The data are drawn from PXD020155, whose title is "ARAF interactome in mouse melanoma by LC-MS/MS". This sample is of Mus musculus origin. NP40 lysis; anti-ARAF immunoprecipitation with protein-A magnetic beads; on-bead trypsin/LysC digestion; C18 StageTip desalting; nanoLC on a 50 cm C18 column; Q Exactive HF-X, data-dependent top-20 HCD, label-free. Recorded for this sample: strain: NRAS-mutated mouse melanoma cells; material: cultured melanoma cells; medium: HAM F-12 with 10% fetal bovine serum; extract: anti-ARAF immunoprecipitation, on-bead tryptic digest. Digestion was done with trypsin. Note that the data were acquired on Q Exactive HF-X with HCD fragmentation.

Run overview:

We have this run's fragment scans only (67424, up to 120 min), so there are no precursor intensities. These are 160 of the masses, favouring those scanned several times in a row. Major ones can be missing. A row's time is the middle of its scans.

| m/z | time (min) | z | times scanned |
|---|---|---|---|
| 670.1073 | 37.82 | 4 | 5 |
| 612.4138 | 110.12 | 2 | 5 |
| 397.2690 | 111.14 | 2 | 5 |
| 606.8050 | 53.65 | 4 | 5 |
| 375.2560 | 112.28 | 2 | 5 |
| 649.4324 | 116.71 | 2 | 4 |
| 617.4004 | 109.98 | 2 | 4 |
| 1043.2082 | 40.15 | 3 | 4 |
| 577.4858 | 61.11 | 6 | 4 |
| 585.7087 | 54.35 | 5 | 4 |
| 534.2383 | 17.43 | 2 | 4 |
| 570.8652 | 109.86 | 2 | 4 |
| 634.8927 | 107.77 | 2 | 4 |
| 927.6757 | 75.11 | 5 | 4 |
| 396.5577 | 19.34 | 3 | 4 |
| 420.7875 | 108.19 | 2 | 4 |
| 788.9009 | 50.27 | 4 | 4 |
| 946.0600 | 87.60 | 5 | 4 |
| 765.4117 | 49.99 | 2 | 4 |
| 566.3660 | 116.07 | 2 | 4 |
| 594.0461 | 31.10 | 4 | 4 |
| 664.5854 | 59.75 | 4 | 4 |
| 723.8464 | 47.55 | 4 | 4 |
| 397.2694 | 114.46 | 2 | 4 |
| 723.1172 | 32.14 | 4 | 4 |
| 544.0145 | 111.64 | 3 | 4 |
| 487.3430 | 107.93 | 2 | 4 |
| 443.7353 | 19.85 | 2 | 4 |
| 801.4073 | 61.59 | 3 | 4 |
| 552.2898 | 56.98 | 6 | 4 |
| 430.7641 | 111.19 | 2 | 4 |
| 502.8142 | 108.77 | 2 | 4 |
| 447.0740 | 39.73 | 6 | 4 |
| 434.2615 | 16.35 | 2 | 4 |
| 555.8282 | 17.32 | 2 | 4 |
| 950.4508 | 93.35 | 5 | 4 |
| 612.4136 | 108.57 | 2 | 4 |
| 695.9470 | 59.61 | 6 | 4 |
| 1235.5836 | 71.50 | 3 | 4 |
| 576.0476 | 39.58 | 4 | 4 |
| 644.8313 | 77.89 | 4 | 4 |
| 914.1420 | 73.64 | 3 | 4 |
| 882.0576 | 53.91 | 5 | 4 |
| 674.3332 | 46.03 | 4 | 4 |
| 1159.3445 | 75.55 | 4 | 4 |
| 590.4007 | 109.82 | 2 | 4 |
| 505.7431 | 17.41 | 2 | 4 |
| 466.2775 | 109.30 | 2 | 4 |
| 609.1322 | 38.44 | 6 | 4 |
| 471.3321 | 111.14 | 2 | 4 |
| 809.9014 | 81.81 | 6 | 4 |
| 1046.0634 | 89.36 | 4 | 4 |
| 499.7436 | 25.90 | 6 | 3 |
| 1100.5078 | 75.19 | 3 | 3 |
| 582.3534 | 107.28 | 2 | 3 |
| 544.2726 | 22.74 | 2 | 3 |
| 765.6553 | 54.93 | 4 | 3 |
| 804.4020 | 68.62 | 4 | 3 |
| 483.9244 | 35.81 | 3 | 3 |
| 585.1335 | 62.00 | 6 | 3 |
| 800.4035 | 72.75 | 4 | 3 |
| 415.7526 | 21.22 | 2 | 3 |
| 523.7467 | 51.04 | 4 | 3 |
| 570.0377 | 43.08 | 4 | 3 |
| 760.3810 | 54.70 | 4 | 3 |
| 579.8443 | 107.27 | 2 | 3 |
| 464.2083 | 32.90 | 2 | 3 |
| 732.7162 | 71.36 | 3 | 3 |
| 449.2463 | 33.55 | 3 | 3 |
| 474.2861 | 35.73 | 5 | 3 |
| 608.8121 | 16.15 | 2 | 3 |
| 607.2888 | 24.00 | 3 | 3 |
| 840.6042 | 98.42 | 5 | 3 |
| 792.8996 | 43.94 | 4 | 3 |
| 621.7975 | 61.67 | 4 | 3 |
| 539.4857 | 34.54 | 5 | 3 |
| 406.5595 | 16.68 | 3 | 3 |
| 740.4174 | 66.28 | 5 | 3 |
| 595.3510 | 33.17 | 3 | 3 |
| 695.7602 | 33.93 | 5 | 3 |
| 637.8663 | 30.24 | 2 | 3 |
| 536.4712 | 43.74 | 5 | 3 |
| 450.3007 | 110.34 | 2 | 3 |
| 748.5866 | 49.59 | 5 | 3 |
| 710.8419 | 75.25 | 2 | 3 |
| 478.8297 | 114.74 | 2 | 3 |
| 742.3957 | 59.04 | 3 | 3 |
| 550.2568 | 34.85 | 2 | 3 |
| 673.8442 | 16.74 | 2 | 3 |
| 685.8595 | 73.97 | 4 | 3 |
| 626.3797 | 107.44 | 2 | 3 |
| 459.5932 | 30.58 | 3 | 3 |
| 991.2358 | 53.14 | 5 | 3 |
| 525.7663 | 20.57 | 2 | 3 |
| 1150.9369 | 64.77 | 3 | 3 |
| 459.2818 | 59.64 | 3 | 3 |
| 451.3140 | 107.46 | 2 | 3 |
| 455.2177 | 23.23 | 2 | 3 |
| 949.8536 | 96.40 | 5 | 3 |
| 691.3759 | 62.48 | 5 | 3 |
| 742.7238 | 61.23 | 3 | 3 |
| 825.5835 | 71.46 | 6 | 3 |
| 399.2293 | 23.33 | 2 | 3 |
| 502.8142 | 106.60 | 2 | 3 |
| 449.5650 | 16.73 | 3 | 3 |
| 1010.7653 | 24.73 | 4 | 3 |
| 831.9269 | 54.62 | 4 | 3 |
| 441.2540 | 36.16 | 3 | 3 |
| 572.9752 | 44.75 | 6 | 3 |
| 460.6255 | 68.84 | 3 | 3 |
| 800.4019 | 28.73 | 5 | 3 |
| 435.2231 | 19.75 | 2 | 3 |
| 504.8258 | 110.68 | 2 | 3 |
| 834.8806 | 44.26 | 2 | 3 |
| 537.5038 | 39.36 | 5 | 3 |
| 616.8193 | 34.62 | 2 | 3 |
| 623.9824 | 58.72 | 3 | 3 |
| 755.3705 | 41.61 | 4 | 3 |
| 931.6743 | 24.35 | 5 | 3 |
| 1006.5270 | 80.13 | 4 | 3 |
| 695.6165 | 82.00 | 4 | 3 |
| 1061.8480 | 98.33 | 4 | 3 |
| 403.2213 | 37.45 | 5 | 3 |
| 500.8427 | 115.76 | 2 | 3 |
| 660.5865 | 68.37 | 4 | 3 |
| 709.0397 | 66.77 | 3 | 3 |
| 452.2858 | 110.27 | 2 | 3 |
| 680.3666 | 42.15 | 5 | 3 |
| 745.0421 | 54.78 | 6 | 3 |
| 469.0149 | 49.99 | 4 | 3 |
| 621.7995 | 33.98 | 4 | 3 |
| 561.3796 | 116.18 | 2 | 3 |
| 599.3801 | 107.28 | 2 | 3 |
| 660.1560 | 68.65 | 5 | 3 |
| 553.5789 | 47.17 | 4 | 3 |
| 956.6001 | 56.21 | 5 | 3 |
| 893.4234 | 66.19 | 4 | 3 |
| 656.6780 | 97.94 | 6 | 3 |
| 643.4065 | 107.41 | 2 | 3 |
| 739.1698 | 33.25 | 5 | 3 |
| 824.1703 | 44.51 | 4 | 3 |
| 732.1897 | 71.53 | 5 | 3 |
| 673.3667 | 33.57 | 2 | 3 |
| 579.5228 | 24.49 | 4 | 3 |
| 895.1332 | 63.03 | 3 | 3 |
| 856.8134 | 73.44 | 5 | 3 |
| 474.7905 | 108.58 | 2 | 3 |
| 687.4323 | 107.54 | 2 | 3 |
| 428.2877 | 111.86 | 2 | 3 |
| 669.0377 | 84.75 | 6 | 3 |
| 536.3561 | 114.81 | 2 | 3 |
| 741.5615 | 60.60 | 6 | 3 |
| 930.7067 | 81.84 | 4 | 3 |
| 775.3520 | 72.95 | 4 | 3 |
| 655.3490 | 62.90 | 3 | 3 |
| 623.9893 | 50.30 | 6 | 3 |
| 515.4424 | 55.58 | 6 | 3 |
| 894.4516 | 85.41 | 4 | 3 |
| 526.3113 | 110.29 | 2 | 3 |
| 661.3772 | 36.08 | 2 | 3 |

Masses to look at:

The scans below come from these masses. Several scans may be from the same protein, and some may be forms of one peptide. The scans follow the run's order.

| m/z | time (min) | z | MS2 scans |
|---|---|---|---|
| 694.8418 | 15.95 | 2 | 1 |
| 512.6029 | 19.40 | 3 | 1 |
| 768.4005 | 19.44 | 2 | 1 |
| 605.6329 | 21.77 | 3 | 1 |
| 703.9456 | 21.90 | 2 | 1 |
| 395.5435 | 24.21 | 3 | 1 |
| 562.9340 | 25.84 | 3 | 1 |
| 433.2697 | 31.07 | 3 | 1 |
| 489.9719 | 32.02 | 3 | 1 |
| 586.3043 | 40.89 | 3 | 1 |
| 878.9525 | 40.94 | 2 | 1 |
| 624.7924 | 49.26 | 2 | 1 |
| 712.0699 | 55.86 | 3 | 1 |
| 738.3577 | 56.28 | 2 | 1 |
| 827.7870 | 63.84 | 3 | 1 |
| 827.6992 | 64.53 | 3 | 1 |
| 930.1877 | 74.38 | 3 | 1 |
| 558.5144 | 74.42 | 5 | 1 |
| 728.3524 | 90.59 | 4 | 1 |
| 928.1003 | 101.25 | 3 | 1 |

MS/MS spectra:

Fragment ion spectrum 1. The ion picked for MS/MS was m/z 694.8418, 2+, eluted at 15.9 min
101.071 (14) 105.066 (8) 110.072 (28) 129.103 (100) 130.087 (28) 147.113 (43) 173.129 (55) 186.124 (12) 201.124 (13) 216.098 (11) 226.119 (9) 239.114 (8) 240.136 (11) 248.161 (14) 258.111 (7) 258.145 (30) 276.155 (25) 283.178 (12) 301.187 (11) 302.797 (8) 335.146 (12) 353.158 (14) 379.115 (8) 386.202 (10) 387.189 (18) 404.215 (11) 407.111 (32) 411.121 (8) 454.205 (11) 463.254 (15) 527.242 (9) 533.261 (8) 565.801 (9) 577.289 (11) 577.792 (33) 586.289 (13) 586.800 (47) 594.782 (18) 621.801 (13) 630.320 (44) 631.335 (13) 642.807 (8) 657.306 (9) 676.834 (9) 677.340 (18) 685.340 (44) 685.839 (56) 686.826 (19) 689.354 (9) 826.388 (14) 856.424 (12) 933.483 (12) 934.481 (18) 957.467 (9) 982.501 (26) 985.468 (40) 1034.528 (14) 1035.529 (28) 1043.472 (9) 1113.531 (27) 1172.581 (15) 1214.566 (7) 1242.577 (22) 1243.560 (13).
First choice: SLQERNQEQEK
Confidence in the match: almost certain, 99%
Lower-ranked matches: none
Source protein: Eukaryotic translation initiation factor 3 subunit C (Eif3c, Q8R1B4)
Peaks accounted for: immonium Q at 101.071 | y1-H2O at 129.103 | y1-NH3 at 130.087 | y1 at 147.113 | a2 at 173.129 | b2 at 201.124 | y2-H2O at 258.145 | y2 at 276.155 | a3 at 301.187 | y3-H2O at 386.202 | y3-NH3 at 387.189 | y3 at 404.215 | y4 at 533.261 | y9++ at 594.782 | b10++ at 621.801 | y10-NH3++ at 642.807 | precursor-H2O++ at 685.839 | b7 at 856.424 | b8 at 985.468 | y8-NH3 at 1043.472 | b9 at 1113.531 | b10 at 1242.577

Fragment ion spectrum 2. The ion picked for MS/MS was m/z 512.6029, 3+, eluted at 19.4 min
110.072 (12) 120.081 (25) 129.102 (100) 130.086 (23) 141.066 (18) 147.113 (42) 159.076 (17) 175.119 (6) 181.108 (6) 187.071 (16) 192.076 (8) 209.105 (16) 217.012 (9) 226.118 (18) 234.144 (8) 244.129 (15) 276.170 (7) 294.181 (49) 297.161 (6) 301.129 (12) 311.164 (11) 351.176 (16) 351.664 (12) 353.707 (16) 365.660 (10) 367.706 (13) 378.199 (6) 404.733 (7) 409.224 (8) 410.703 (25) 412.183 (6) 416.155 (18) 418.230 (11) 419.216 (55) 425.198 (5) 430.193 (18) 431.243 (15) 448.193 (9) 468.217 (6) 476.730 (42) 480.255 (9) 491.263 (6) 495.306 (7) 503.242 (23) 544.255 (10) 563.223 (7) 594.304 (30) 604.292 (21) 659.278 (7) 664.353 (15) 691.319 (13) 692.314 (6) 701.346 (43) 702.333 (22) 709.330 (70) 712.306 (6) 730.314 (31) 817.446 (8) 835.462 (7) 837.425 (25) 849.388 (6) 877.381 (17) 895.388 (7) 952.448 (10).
First choice: AHQRQLTPPEGSSK
Confidence in the match: almost certain, 99%
Lower-ranked matches: none
Source protein: Eukaryotic translation initiation factor 3 subunit C (Eif3c, Q8R1B4)
Peaks accounted for: immonium H at 110.072 | y1-H2O at 129.102 | y1-NH3 at 130.086 | y1 at 147.113 | a2 at 181.108 | b2 at 209.105 | y2 at 234.144 | b5++ at 311.164 | y7++ at 351.176 | b6++ at 367.706 | y4 at 378.199 | b7-H2O++ at 409.224 | b7++ at 418.230 | y6 at 604.292 | y12++ at 664.353 | y7 at 701.346 | b7-H2O at 817.446 | b7 at 835.462
Apparently also in the isolation window: ADKDYHFK [z=2] - b2 at 187.071 | y2 at 294.181 | b4 at 430.193 | y3 at 431.243 | y4 at 594.304 | y5 at 709.330 | b6 at 730.314 | y6 at 837.425 | b7 at 877.381 | y7 at 952.448

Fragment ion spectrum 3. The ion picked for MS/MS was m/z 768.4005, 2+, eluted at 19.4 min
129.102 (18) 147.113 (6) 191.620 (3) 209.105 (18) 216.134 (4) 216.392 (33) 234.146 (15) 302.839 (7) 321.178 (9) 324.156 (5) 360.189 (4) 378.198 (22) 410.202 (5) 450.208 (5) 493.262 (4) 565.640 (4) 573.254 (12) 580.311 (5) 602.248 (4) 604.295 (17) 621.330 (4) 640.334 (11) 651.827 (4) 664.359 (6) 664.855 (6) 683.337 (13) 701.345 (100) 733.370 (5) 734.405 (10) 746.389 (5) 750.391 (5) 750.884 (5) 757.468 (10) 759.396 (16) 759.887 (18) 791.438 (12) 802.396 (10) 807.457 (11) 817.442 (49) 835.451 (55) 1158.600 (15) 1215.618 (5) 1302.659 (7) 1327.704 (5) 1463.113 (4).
The same neutral mass as scan 2, at another charge and at about the same time. Shared peaks include that scan's b2, b7, y1, y2, y4, y6, y7 and y12++.
First choice: AHQRQLTPPEGSSK
Confidence in the match: almost certain, 99%
Lower-ranked matches: none
Source protein: Eukaryotic translation initiation factor 3 subunit C (Eif3c, Q8R1B4)
Peaks accounted for: y1-H2O at 129.102 | y1 at 147.113 | b2 at 209.105 | y2-H2O at 216.134 | y2 at 234.146 | y3 at 321.178 | int(PPE) at 324.156 | y4-H2O at 360.189 | y4 at 378.198 | b4 at 493.262 | y6 at 604.295 | b5 at 621.330 | b12++ at 651.827 | y12++ at 664.359 | y12++ iso1 at 664.855 | y7-H2O at 683.337 | y7 at 701.345 | b6 at 734.405 | precursor-H2O++ at 759.396 | precursor-NH3++ at 759.887 | y8 at 802.396 | a7 at 807.457 | b7-H2O at 817.442 | b7 at 835.451 | b10 at 1158.600 | b11 at 1215.618 | b12 at 1302.659 | y12 at 1327.704

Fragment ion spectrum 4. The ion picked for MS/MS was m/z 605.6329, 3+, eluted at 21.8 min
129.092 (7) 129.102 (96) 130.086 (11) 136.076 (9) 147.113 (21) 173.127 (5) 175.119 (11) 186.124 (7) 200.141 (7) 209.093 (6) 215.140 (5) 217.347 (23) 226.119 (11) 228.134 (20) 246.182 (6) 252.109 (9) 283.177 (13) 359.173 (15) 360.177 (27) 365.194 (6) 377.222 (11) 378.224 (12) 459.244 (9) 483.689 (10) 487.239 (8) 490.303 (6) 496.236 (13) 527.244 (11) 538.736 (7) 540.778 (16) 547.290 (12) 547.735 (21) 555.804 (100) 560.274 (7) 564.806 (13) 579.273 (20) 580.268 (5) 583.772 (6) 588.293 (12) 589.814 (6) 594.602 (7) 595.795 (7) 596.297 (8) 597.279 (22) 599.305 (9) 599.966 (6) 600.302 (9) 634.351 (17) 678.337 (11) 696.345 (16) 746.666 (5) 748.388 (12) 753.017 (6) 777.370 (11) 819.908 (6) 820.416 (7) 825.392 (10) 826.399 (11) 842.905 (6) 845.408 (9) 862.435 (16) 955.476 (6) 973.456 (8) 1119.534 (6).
First choice: HNLMTVEQNNGSSQKK
Confidence in the match: almost certain, 99%
Lower-ranked matches: none
Source protein: Serine/threonine-protein kinase PRP4 homolog (Prp4k, Q61136)
Peaks accounted for: y1-H2O at 129.102 | y1-NH3 at 130.086 | y1 at 147.113 | b2 at 252.109 | int(NLM) at 359.173 | b3 at 365.194 | y9-NH3++ at 487.239 | y4 at 490.303 | b4 at 496.236 | y10++ at 560.274 | b5-H2O at 579.273 | b5 at 597.279 | precursor-NH3+++ at 599.966 | precursor-NH3+++ iso1 at 600.302 | y6 at 634.351 | b6-H2O at 678.337 | b6 at 696.345 | y7 at 748.388 | b7 at 825.392 | y8-NH3 at 845.408 | y8 at 862.435 | y9-NH3 at 973.456 | y10 at 1119.534

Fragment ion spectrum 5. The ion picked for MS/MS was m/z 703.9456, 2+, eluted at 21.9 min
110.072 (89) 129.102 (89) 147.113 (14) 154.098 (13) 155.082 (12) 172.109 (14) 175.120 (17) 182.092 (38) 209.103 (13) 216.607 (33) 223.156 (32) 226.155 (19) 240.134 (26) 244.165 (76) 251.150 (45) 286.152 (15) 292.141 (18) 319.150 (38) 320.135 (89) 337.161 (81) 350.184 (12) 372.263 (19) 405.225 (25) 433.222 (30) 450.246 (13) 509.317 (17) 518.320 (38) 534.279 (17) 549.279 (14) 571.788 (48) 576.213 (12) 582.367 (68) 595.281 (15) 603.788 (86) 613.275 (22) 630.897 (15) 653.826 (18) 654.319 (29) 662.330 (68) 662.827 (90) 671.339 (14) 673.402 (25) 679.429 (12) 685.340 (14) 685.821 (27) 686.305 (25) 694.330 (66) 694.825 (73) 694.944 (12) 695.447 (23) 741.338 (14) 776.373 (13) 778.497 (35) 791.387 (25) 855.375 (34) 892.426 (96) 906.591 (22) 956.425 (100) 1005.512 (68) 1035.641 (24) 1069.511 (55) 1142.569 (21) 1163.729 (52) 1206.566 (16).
First choice: VRGGVPLVKEKPK
Confidence in the match: almost certain, 99%
Lower-ranked matches: none
Source protein: Eukaryotic translation initiation factor 3 subunit C (Eif3c, Q8R1B4)
Peaks accounted for: y1-H2O at 129.102 | y1 at 147.113 | y2-H2O at 226.155 | y2 at 244.165 | y3 at 372.263 | b10-H2O++ at 509.317 | b10++ at 518.320 | b11++ at 582.367 | b12++ at 630.897 | b7 at 679.429 | precursor-H2O++ at 694.944 | b8 at 778.497 | b9 at 906.591 | b10 at 1035.641 | b11 at 1163.729
Apparently also in the isolation window: QAHLTNQYM(ox)QR [z=2] - y1 at 175.120 | b3 at 337.161 | b4 at 450.246 | y4 at 613.275 | y5 at 741.338 | y6 at 855.375 | y7 at 956.425 | y8 at 1069.511 | y9 at 1206.566

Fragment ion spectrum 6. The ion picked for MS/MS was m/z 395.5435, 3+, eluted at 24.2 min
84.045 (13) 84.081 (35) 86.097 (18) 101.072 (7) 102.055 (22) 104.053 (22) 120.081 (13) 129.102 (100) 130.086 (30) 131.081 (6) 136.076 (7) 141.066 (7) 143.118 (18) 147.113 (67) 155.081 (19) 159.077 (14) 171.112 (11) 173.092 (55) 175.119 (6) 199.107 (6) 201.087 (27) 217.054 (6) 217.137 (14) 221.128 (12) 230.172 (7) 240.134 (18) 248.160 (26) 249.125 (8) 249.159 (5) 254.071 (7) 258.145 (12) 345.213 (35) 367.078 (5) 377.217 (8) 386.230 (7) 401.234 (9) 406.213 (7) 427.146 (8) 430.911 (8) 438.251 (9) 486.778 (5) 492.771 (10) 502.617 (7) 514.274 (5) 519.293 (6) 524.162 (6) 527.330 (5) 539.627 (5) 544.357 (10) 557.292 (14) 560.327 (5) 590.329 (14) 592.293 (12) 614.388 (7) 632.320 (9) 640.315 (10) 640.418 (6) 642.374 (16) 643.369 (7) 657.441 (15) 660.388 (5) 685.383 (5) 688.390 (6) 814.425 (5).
First choice: AEGLEKPDPTK
Confidence in the match: almost certain, 99%
Lower-ranked matches: none
Source protein: Zinc finger CCHC domain-containing protein 17 (Zcchc17, Q9ESX4)
Peaks accounted for: immonium E-H2O at 84.045 | immonium K-NH3 at 84.081 | immonium L/I at 86.097 | immonium E at 102.055 | y1-H2O at 129.102 | y1-NH3 at 130.086 | y1 at 147.113 | a2 at 173.092 | b2 at 201.087 | y2 at 248.160 | y3 at 345.213 | y9++ at 492.771 | y5 at 557.292 | y6 at 685.383 | y7 at 814.425

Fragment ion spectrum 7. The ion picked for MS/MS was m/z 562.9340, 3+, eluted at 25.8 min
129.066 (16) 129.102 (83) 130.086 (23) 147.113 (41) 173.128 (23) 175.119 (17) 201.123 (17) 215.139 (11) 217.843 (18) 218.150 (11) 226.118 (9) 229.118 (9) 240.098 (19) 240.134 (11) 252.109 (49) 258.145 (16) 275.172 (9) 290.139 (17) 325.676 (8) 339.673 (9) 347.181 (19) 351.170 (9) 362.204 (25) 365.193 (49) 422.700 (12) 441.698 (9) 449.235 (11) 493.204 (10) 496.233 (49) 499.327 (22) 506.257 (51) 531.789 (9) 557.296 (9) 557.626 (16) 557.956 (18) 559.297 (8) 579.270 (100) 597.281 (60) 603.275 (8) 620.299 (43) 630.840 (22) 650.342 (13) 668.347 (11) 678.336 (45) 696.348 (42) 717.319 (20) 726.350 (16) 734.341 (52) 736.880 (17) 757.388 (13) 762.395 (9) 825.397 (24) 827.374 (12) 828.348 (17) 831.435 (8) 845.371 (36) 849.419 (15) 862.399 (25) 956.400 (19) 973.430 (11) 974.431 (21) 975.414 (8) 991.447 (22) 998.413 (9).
Compared with scan 4, the neutral mass is about 128.10 Da lighter. The peaks in common include that scan's b2, b3, b4, b5, b6, b7 and y1. Shifted by that mass: scan 4's y4 to 362.204 (y3 here), y6 to 506.257 (y5 here), y7 to 620.299 (y6 here), y8 to 734.341 (y7 here), y10 to 991.447 (y9 here).
First choice: HNLMTVEQNNGSSQK
Confidence in the match: almost certain, 99%
Lower-ranked matches: none
Source protein: Serine/threonine-protein kinase PRP4 homolog (Prp4k, Q61136)
Peaks accounted for: y1-H2O at 129.102 | y1-NH3 at 130.086 | y1 at 147.113 | int(TV-CO) at 173.128 | int(TV) at 201.123 | int(VE) at 229.118 | b2 at 252.109 | y2-NH3 at 258.145 | y2 at 275.172 | b5-H2O++ at 290.139 | b6-H2O++ at 339.673 | b3-H2O at 347.181 | y3 at 362.204 | b3 at 365.193 | y8-H2O++ at 422.700 | y4 at 449.235 | b4 at 496.233 | y5 at 506.257 | b5-H2O at 579.270 | b5 at 597.281 | y6-NH3 at 603.275 | y6 at 620.299 | b6-H2O at 678.336 | b6 at 696.348 | y7-NH3 at 717.319 | y7 at 734.341 | b7 at 825.397 | y8-NH3 at 845.371 | y8 at 862.399 | y9-H2O at 973.430 | y9 at 991.447

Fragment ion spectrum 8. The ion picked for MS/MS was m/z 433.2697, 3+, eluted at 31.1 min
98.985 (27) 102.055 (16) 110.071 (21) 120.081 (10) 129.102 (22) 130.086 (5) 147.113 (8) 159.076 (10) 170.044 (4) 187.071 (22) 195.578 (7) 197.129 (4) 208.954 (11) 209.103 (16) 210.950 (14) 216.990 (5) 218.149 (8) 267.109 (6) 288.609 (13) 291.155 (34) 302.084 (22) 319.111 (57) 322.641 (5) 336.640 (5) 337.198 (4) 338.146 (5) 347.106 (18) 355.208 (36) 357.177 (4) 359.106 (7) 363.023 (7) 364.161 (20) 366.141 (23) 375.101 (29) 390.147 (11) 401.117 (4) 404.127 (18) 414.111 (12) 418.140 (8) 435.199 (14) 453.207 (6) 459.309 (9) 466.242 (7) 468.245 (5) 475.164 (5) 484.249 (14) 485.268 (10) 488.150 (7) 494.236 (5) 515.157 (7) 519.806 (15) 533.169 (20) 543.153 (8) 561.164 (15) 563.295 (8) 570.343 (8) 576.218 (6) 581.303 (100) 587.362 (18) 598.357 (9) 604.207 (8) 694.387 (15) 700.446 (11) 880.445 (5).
First choice: KLNEILQVRGK
Confidence in the match: highly likely, 90%
Lower-ranked matches: none
Source protein: Eukaryotic translation initiation factor 3 subunit C (Eif3c, Q8R1B4)
Peaks accounted for: immonium E at 102.055 | y1-H2O at 129.102 | y1-NH3 at 130.086 | y1 at 147.113 | y4 at 459.309 | b4-NH3 at 468.245 | b4 at 485.268 | y9-H2O++ at 519.806 | y5-NH3 at 570.343 | y5 at 587.362 | b5 at 598.357 | y6 at 700.446

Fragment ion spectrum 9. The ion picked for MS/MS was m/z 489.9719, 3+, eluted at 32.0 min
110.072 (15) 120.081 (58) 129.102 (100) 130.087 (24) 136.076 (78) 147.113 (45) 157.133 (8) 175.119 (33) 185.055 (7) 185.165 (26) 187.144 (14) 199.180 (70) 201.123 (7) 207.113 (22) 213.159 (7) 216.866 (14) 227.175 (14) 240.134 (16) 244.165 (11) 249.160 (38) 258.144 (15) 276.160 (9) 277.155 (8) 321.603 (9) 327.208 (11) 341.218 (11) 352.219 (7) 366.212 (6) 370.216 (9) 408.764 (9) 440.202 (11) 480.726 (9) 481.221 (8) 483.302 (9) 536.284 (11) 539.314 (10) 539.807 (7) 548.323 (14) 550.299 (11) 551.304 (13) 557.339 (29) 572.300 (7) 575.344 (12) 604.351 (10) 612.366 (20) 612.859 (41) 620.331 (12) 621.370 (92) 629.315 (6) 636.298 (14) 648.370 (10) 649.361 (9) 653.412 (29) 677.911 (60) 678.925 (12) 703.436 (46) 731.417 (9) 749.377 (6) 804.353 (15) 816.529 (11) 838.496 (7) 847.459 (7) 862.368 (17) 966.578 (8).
First choice: LLQQIRLAQKEK
Confidence in the match: almost certain, 99%
Lower-ranked matches: none
Source protein: Uncharacterized protein C11orf98 homolog (Q9D937)
Peaks accounted for: y1-H2O at 129.102 | y1-NH3 at 130.087 | y1 at 147.113 | a2 at 199.180 | b2 at 227.175 | y2-H2O at 258.144 | y9++ at 557.339 | y10-H2O++ at 612.366 | y10-NH3++ at 612.859 | y10++ at 621.370 | y11++ at 677.911

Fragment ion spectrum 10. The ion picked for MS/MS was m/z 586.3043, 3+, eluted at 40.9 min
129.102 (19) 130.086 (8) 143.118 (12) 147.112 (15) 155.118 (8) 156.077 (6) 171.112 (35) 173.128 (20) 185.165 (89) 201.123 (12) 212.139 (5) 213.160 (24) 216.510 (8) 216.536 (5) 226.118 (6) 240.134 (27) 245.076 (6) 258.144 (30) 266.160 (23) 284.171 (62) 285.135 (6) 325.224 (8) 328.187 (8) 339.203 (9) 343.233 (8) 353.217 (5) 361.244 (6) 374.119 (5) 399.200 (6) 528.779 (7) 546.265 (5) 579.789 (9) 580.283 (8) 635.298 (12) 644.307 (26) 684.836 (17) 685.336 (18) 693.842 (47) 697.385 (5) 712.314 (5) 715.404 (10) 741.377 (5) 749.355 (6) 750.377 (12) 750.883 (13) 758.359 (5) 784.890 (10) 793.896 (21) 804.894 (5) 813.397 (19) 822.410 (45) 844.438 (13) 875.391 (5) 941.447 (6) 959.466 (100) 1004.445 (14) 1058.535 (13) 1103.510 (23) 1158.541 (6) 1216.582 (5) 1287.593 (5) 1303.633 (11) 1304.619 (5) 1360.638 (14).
First choice: LGSLVENNERVFDHK
Confidence in the match: almost certain, 99%
Lower-ranked matches: none
Source protein: Eukaryotic translation initiation factor 3 subunit C (Eif3c, Q8R1B4)
Peaks accounted for: y1-H2O at 129.102 | y1-NH3 at 130.086 | a2 at 143.118 | y1 at 147.112 | b2 at 171.112 | int(SL-CO) at 173.128 | int(SL) at 201.123 | b3-H2O at 240.134 | b3 at 258.144 | y2-H2O at 266.160 | y2 at 284.171 | b4-H2O at 353.217 | y3 at 399.200 | y4 at 546.265 | y9++ at 579.789 | y10-H2O++ at 635.298 | y10++ at 644.307 | y11-H2O++ at 684.836 | y11-NH3++ at 685.336 | y11++ at 693.842 | y12-H2O++ at 741.377 | y12++ at 750.377 | y12++ iso1 at 750.883 | y13-H2O++ at 784.890 | y13++ at 793.896 | y14-H2O++ at 813.397 | y14++ at 822.410 | y10 at 1287.593
Apparently also in the isolation window: LVDEEPQLTK [z=2] - b2 at 213.160 | b3 at 328.187 | y3 at 361.244 | y7 at 844.438 | y8 at 959.466 | y9 at 1058.535

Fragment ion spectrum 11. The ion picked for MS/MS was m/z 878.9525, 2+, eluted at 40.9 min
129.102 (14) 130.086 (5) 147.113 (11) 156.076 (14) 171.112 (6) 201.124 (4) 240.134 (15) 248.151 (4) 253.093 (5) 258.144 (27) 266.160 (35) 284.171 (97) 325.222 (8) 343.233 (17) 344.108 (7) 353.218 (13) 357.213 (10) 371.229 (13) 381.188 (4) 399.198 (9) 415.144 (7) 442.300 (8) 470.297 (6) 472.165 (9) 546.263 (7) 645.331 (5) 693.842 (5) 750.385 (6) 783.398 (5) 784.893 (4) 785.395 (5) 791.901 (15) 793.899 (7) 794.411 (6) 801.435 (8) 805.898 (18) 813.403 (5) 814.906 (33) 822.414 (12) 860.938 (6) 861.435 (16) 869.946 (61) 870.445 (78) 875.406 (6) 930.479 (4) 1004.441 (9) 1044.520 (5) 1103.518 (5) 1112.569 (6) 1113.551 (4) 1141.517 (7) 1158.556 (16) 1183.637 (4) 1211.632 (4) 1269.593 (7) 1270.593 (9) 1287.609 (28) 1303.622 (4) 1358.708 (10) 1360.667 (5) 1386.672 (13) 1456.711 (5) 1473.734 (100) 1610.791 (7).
The same neutral mass as scan 10, at another charge and at about the same time. Shared peaks include that scan's y2, y3, y4, y10, y11++, y12++, y13++ and y14++.
First choice: LGSLVENNERVFDHK
Confidence in the match: almost certain, 99%
Lower-ranked matches: none
Source protein: Eukaryotic translation initiation factor 3 subunit C (Eif3c, Q8R1B4)
Peaks accounted for: y1-H2O at 129.102 | y1-NH3 at 130.086 | y1 at 147.113 | b2 at 171.112 | int(SL) at 201.124 | b3-H2O at 240.134 | int(DH) at 253.093 | b3 at 258.144 | y2-H2O at 266.160 | y2 at 284.171 | a4 at 343.233 | b4-H2O at 353.218 | int(GSLV) at 357.213 | b4 at 371.229 | y3-H2O at 381.188 | y3 at 399.198 | a5 at 442.300 | b5 at 470.297 | y4 at 546.263 | y5 at 645.331 | y11++ at 693.842 | y12++ at 750.385 | y13-H2O++ at 784.893 | y13-H2O++ iso1 at 785.395 | y13++ at 793.899 | y6 at 801.435 | b14++ at 805.898 | y14-H2O++ at 813.403 | y14++ at 822.414 | precursor-H2O++ at 869.946 | precursor-NH3++ at 870.445 | y7 at 930.479 | y8 at 1044.520 | b10 at 1112.569 | y9 at 1158.556 | a11 at 1183.637 | b11 at 1211.632 | y10-H2O at 1269.593 | y10-H2O iso1 at 1270.593 | y10 at 1287.609 | b12 at 1358.708 | y11 at 1386.672 | b13-NH3 at 1456.711 | b13 at 1473.734 | b14 at 1610.791

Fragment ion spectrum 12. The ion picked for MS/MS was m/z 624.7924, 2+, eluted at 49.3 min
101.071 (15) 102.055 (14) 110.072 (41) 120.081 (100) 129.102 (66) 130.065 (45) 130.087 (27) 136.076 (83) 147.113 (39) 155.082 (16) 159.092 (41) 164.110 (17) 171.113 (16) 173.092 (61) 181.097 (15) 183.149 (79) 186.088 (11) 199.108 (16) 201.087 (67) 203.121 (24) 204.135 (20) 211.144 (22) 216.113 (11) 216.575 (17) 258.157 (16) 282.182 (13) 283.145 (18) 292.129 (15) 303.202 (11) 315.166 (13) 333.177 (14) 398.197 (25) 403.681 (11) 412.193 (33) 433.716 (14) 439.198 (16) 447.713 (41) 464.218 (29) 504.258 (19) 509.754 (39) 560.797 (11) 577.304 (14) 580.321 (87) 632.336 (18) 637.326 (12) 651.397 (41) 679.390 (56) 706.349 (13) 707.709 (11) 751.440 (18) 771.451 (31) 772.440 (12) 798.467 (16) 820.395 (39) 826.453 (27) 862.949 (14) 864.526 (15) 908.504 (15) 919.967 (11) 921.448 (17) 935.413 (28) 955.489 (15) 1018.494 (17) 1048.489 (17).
First choice: AELDNELMEGK
Confidence in the match: almost certain, 99%
Lower-ranked matches: none
Source protein: Serine/threonine-protein kinase PRP4 homolog (Prp4k, Q61136)
Peaks accounted for: immonium E at 102.055 | y1-H2O at 129.102 | y1-NH3 at 130.087 | y1 at 147.113 | a2 at 173.092 | b2 at 201.087 | y2 at 204.135 | y3-H2O at 315.166 | y3 at 333.177 | y4 at 464.218 | y5 at 577.304 | y6 at 706.349 | y7 at 820.395 | y8 at 935.413

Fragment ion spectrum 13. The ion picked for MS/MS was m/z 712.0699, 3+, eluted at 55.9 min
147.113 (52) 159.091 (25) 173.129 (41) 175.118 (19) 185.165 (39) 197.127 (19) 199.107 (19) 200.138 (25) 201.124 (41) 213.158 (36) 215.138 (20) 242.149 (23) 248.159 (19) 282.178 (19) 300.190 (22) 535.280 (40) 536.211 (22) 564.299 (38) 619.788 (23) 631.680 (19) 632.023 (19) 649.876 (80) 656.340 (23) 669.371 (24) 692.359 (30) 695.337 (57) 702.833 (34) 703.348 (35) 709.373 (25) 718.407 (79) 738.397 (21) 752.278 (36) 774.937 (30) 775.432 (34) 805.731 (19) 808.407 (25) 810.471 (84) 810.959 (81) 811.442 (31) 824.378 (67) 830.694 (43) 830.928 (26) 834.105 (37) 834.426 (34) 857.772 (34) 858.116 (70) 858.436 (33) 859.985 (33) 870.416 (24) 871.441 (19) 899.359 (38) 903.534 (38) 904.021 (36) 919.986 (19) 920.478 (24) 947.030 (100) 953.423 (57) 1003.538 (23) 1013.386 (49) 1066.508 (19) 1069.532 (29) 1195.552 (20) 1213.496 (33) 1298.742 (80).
First choice: GAISSVALHPSEVRTLVAAGAK
Confidence in the match: highly likely, 90%
Lower-ranked matches: none
Source protein: WD repeat-containing protein 76 (Wdr76, A6PWY4)
Peaks accounted for: y1 at 147.113 | y2-NH3 at 201.124 | b3 at 242.149 | y13++ at 649.876 | y14++ at 718.407 | y15++ at 774.937 | y15++ iso1 at 775.432 | y16++ at 810.471 | y17++ at 859.985 | y19++ at 947.030 | y13 at 1298.742
Apparently also in the isolation window: KAPKEELASDLEEMATSSAK [z=3] - b2 at 200.138 | y6 at 564.299 | y7 at 695.337 | y8 at 824.378 | y9 at 953.423 | y10 at 1066.508

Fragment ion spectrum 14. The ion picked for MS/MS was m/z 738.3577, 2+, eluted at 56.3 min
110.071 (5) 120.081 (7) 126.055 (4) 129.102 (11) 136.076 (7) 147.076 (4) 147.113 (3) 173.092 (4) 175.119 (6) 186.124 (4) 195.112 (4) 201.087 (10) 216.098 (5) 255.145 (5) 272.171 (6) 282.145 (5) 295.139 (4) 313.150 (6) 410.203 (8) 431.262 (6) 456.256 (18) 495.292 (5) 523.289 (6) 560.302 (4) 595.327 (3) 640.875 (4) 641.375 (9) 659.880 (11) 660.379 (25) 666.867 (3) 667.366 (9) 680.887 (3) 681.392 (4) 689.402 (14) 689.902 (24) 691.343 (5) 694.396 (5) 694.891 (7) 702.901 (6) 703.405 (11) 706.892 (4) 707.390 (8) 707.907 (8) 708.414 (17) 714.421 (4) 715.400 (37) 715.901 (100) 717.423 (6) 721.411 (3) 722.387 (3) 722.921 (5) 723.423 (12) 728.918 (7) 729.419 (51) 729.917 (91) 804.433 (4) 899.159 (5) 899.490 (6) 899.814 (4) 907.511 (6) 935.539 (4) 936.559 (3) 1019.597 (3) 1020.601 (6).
Relative to scan 12, this peptide measures about 227.13 Da heavier. Recurring here: that scan's b2. Moved by the same mass: scan 12's y2 to 431.262 (y4 here), y3 to 560.302 (y5 here), y4 to 691.343 (y6 here), y5 to 804.433 (y7 here).
First choice: AELDNELMEGKVQ
Confidence in the match: more likely than not, 65%
Lower-ranked matches: none
Source protein: Serine/threonine-protein kinase PRP4 homolog (Prp4k, Q61136), if the peptide is right
Peaks accounted for: y1 at 147.076 | a2 at 173.092 | b2 at 201.087 | y4 at 431.262 | y5 at 560.302 | y6 at 691.343 | y7 at 804.433

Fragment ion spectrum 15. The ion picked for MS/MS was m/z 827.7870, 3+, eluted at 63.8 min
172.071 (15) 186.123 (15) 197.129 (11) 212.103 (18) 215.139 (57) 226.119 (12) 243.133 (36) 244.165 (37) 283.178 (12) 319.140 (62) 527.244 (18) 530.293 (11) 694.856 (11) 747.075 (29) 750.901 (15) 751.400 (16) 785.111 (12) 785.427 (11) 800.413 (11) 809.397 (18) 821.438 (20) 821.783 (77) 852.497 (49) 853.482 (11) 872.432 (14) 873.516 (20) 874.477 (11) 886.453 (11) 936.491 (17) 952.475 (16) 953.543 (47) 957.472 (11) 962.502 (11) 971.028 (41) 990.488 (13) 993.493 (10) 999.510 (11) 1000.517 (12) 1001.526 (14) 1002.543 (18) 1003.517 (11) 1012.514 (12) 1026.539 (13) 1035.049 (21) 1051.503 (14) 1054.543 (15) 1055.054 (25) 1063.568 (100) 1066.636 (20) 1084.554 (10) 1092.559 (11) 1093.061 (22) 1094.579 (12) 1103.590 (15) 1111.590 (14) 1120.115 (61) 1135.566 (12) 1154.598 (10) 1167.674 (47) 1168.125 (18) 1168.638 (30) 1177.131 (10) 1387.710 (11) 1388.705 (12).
First choice: ELLGQGLLLRSLQERNQEQEK
Confidence in the match: more likely than not, 80%
Lower-ranked matches: none
Source protein: Eukaryotic translation initiation factor 3 subunit C (Eif3c, Q8R1B4), if the peptide is right
Peaks accounted for: a2 at 215.139 | b2 at 243.133 | y19+++ at 747.075 | precursor-H2O+++ at 821.783 | y16-NH3++ at 962.502 | y16++ at 971.028 | y17-NH3++ at 1026.539 | y17++ at 1035.049 | y18-H2O++ at 1054.543 | y18-NH3++ at 1055.054 | y18++ at 1063.568 | b19-H2O++ at 1094.579 | b19++ at 1103.590 | y19-NH3++ at 1111.590 | y19++ at 1120.115 | b20++ at 1168.125

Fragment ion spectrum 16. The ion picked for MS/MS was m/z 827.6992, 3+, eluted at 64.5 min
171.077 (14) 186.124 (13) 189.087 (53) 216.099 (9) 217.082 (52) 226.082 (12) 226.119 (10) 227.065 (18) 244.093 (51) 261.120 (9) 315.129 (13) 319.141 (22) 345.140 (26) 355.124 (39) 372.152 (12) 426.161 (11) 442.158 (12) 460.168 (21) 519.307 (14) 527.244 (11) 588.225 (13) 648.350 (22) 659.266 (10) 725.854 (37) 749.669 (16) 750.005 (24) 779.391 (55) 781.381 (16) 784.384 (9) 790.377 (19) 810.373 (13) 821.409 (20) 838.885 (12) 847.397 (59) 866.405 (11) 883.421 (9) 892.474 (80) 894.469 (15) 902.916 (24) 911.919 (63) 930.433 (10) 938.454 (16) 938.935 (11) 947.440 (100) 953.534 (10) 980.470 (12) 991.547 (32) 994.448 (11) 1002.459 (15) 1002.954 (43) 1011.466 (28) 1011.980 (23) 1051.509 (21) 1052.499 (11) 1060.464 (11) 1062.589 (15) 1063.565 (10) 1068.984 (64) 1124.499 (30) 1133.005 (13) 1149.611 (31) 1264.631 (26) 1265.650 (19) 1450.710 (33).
First choice: SEQDQAENEGEDSAVLMERLCK
Confidence in the match: almost certain, 99%
Lower-ranked matches: none
Source protein: Eukaryotic translation initiation factor 3 subunit C (Eif3c, Q8R1B4)
Peaks accounted for: a2 at 189.087 | int(QD-CO) at 216.099 | b2 at 217.082 | int(QD) at 244.093 | int(DQA) at 315.129 | b3 at 345.140 | int(QDQ) at 372.152 | b4-H2O at 442.158 | b4 at 460.168 | y4 at 519.307 | b5 at 588.225 | y5 at 648.350 | b6 at 659.266 | y13++ at 725.854 | y6 at 779.391 | y14++ at 790.377 | y15-NH3++ at 838.885 | y15++ at 847.397 | y7 at 892.474 | y16-H2O++ at 902.916 | y16++ at 911.919 | y17++ at 947.440 | y8 at 991.547 | y18-H2O++ at 1002.459 | y18-NH3++ at 1002.954 | y18++ at 1011.466 | y19-NH3++ at 1060.464 | y9 at 1062.589 | y19++ at 1068.984 | y20-NH3++ at 1124.499 | y20++ at 1133.005 | y10 at 1149.611 | y11 at 1264.631 | y13 at 1450.710

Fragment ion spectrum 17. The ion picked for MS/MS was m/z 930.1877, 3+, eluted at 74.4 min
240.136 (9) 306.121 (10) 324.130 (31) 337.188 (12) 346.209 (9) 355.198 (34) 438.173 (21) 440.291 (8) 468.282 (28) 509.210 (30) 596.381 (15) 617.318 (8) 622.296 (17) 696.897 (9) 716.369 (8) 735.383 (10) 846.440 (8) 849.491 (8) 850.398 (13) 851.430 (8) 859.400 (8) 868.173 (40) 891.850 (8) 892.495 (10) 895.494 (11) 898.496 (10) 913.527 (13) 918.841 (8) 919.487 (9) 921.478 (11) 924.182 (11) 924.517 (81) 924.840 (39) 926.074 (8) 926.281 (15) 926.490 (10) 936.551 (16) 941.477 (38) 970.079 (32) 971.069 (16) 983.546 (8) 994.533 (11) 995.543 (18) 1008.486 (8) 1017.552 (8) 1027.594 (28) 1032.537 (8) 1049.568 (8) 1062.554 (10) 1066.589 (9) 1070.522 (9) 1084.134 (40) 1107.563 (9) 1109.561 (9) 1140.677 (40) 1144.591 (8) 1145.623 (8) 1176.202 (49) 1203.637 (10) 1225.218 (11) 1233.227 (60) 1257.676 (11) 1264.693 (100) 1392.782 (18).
First choice: DAHNALLDIQSSGRAKELLGQGLLLR
Confidence in the match: highly likely, 90%
Lower-ranked matches: none
Source protein: Eukaryotic translation initiation factor 3 subunit C (Eif3c, Q8R1B4)
Peaks accounted for: b3-H2O at 306.121 | b3 at 324.130 | b4 at 438.173 | b5 at 509.210 | b6 at 622.296 | b7 at 735.383 | y16++ at 849.491 | b8 at 850.398 | y24+++ at 868.173 | y25+++ at 891.850 | y17++ at 913.527 | precursor-H2O+++ at 924.182 | precursor-NH3+++ at 924.517 | y18++ at 970.079 | y19++ at 1027.594 | y20++ at 1084.134 | b21++ at 1109.561 | y21++ at 1140.677 | y22++ at 1176.202 | y23++ at 1233.227

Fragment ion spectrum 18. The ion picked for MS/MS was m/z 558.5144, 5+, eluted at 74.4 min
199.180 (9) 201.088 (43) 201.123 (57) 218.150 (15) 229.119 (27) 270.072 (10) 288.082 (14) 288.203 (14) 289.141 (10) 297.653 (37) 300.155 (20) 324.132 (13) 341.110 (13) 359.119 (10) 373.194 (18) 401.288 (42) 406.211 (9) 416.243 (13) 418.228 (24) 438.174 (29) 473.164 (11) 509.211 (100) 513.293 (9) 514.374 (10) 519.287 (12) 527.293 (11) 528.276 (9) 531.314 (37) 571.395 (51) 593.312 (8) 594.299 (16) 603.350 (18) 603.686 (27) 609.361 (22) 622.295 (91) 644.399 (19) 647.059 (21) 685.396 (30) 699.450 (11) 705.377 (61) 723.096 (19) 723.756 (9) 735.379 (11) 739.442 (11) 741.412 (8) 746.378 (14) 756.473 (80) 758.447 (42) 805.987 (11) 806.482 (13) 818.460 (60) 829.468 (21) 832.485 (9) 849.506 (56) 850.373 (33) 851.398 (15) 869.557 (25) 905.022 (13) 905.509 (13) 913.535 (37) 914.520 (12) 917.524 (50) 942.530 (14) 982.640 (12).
Same neutral mass as scan 17, at another charge and at about the same time. The peaks in common include that scan's b3, b4, b5, b6, b7, y16++ and y17++.
First choice: DAHNALLDIQSSGRAKELLGQGLLLR
Confidence in the match: almost certain, 99%
Lower-ranked matches: none
Source protein: Eukaryotic translation initiation factor 3 subunit C (Eif3c, Q8R1B4)
Peaks accounted for: int(LD-CO) at 201.123 | int(LD) at 229.119 | y2 at 288.203 | b3 at 324.132 | y3 at 401.288 | b4 at 438.174 | b5 at 509.211 | y4 at 514.374 | y5 at 571.395 | a6 at 594.299 | y17+++ at 609.361 | b6 at 622.295 | y18+++ at 647.059 | y19+++ at 685.396 | y6 at 699.450 | y20+++ at 723.096 | b7 at 735.379 | y7-NH3 at 739.442 | y7 at 756.473 | y15++ at 805.987 | y15++ iso1 at 806.482 | y16++ at 849.506 | y8 at 869.557 | y17-NH3++ at 905.022 | y17++ at 913.535 | y9 at 982.640

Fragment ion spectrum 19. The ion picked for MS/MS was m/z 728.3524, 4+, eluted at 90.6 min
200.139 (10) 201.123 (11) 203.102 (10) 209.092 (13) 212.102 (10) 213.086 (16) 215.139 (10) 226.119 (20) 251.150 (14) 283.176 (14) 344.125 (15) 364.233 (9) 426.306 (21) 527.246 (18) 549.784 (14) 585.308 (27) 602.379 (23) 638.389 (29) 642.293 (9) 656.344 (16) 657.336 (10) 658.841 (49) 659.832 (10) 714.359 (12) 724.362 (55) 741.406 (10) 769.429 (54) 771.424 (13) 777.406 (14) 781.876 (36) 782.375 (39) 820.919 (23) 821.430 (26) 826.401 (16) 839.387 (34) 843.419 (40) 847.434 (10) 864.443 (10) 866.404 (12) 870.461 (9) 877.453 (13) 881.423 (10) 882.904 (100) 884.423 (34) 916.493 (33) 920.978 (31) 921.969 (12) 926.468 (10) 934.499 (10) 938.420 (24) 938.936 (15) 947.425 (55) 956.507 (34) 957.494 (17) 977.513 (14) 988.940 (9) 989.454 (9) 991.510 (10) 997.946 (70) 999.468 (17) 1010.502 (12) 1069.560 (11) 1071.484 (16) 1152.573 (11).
First choice: KILAPDMFTESDDMFAAYFDSARLR
Confidence in the match: almost certain, 99%
Lower-ranked matches: none
Source protein: Serine/threonine-protein kinase PRP4 homolog (Prp4k, Q61136)
Peaks accounted for: int(PD) at 213.086 | int(PDM) at 344.125 | b4 at 426.306 | y9++ at 549.784 | y10++ at 585.308 | y5 at 602.379 | b6 at 638.389 | y11++ at 658.841 | y12++ at 724.362 | b7 at 769.429 | y13++ at 781.876 | y13++ iso1 at 782.375 | y14++ at 839.387 | y7-NH3 at 847.434 | y15++ at 882.904 | b8 at 916.493 | y16-H2O++ at 938.420 | y16++ at 947.425 | y17-H2O++ at 988.940 | y17++ at 997.946 | y8-NH3 at 1010.502 | y18++ at 1071.484 | y10-NH3 at 1152.573

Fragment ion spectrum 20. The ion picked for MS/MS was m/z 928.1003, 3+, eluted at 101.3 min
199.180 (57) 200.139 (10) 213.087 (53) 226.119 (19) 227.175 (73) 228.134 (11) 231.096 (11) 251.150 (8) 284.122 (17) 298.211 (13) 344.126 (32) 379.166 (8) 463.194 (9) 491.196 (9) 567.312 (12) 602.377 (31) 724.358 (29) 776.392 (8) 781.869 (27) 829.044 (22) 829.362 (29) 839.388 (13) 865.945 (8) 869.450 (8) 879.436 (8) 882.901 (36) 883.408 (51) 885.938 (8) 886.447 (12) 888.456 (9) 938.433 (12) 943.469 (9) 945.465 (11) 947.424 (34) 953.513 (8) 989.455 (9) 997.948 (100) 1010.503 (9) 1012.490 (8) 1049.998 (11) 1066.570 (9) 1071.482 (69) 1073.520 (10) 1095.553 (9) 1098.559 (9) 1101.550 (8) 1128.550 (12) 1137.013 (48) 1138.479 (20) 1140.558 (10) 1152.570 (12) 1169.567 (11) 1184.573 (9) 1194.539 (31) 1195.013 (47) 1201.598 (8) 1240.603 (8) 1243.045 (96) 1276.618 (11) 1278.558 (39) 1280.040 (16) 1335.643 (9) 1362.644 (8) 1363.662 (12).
Against scan 19, this peptide measures about 128.10 Da lighter. Shared peaks include that scan's y5, y12++, y13++, y14++, y15++, y16++, y17++ and y18++. Moved by the same mass: scan 19's b4 to 298.211 (b3 here).
First choice: ILAPDMFTESDDMFAAYFDSARLR
Confidence in the match: almost certain, 99%
Lower-ranked matches: none
Source protein: Serine/threonine-protein kinase PRP4 homolog (Prp4k, Q61136)
Peaks accounted for: a2 at 199.180 | int(PD) at 213.087 | b2 at 227.175 | int(TE) at 231.096 | int(APD) at 284.122 | b3 at 298.211 | int(PDM) at 344.126 | int(PDMF) at 491.196 | y5 at 602.377 | y12++ at 724.358 | y13++ at 781.869 | y14++ at 839.388 | y15++ at 882.901 | y15++ iso1 at 883.408 | y16-H2O++ at 938.433 | y16++ at 947.424 | y17++ at 997.948 | y8-NH3 at 1010.503 | y18++ at 1071.482 | y9 at 1098.559 | y19++ at 1137.013 | y10-NH3 at 1152.570 | y21++ at 1243.045 | y22++ at 1278.558

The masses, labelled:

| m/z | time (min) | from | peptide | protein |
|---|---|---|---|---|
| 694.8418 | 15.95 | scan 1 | SLQERNQEQEK | Eif3c |
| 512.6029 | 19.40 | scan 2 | AHQRQLTPPEGSSK | Eif3c |
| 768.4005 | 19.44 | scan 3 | AHQRQLTPPEGSSK | Eif3c |
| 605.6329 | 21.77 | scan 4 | HNLMTVEQNNGSSQKK | Prp4k |
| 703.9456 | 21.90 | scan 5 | VRGGVPLVKEKPK | Eif3c |
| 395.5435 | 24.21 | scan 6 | AEGLEKPDPTK | Zcchc17 |
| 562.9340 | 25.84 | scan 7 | HNLMTVEQNNGSSQK | Prp4k |
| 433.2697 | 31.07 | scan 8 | KLNEILQVRGK | Eif3c |
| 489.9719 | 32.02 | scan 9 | LLQQIRLAQKEK | Uncharacterized protein C11orf98 homolog (Q9D937) |
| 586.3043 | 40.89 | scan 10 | LGSLVENNERVFDHK | Eif3c |
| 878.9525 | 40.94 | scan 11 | LGSLVENNERVFDHK | Eif3c |
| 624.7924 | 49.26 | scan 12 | AELDNELMEGK | Prp4k |
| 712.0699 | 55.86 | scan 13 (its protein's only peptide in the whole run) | GAISSVALHPSEVRTLVAAGAK | Wdr76 (rests on one peptide) |
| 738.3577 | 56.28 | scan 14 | AELDNELMEGKVQ (uncertain) | Prp4k, if the peptide is right |
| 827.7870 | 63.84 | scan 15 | ELLGQGLLLRSLQERNQEQEK (uncertain) | Eif3c, if the peptide is right |
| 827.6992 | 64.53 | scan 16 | SEQDQAENEGEDSAVLMERLCK | Eif3c |
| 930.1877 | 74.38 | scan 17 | DAHNALLDIQSSGRAKELLGQGLLLR | Eif3c |
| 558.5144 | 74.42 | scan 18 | DAHNALLDIQSSGRAKELLGQGLLLR | Eif3c |
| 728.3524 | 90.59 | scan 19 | KILAPDMFTESDDMFAAYFDSARLR | Prp4k |
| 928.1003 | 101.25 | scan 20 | ILAPDMFTESDDMFAAYFDSARLR | Prp4k |

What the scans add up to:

- Scans 1, 2, 3, 5, 8, 10, 11, 16, 17 and 18: 7 peptides of Eukaryotic translation initiation factor 3 subunit C (Eif3c, Q8R1B4). These scans cover residues 302-314, 330-340, 516-551, 626-662 and 861-875 of its 911 residues. Scan 15 may belong here too.
- Scans 4, 7, 12, 19 and 20: 5 peptides of Serine/threonine-protein kinase PRP4 homolog (Prp4k, Q61136). These scans cover residues 119-129 and 611-650 of its 1007 residues. Scan 14 may belong here too.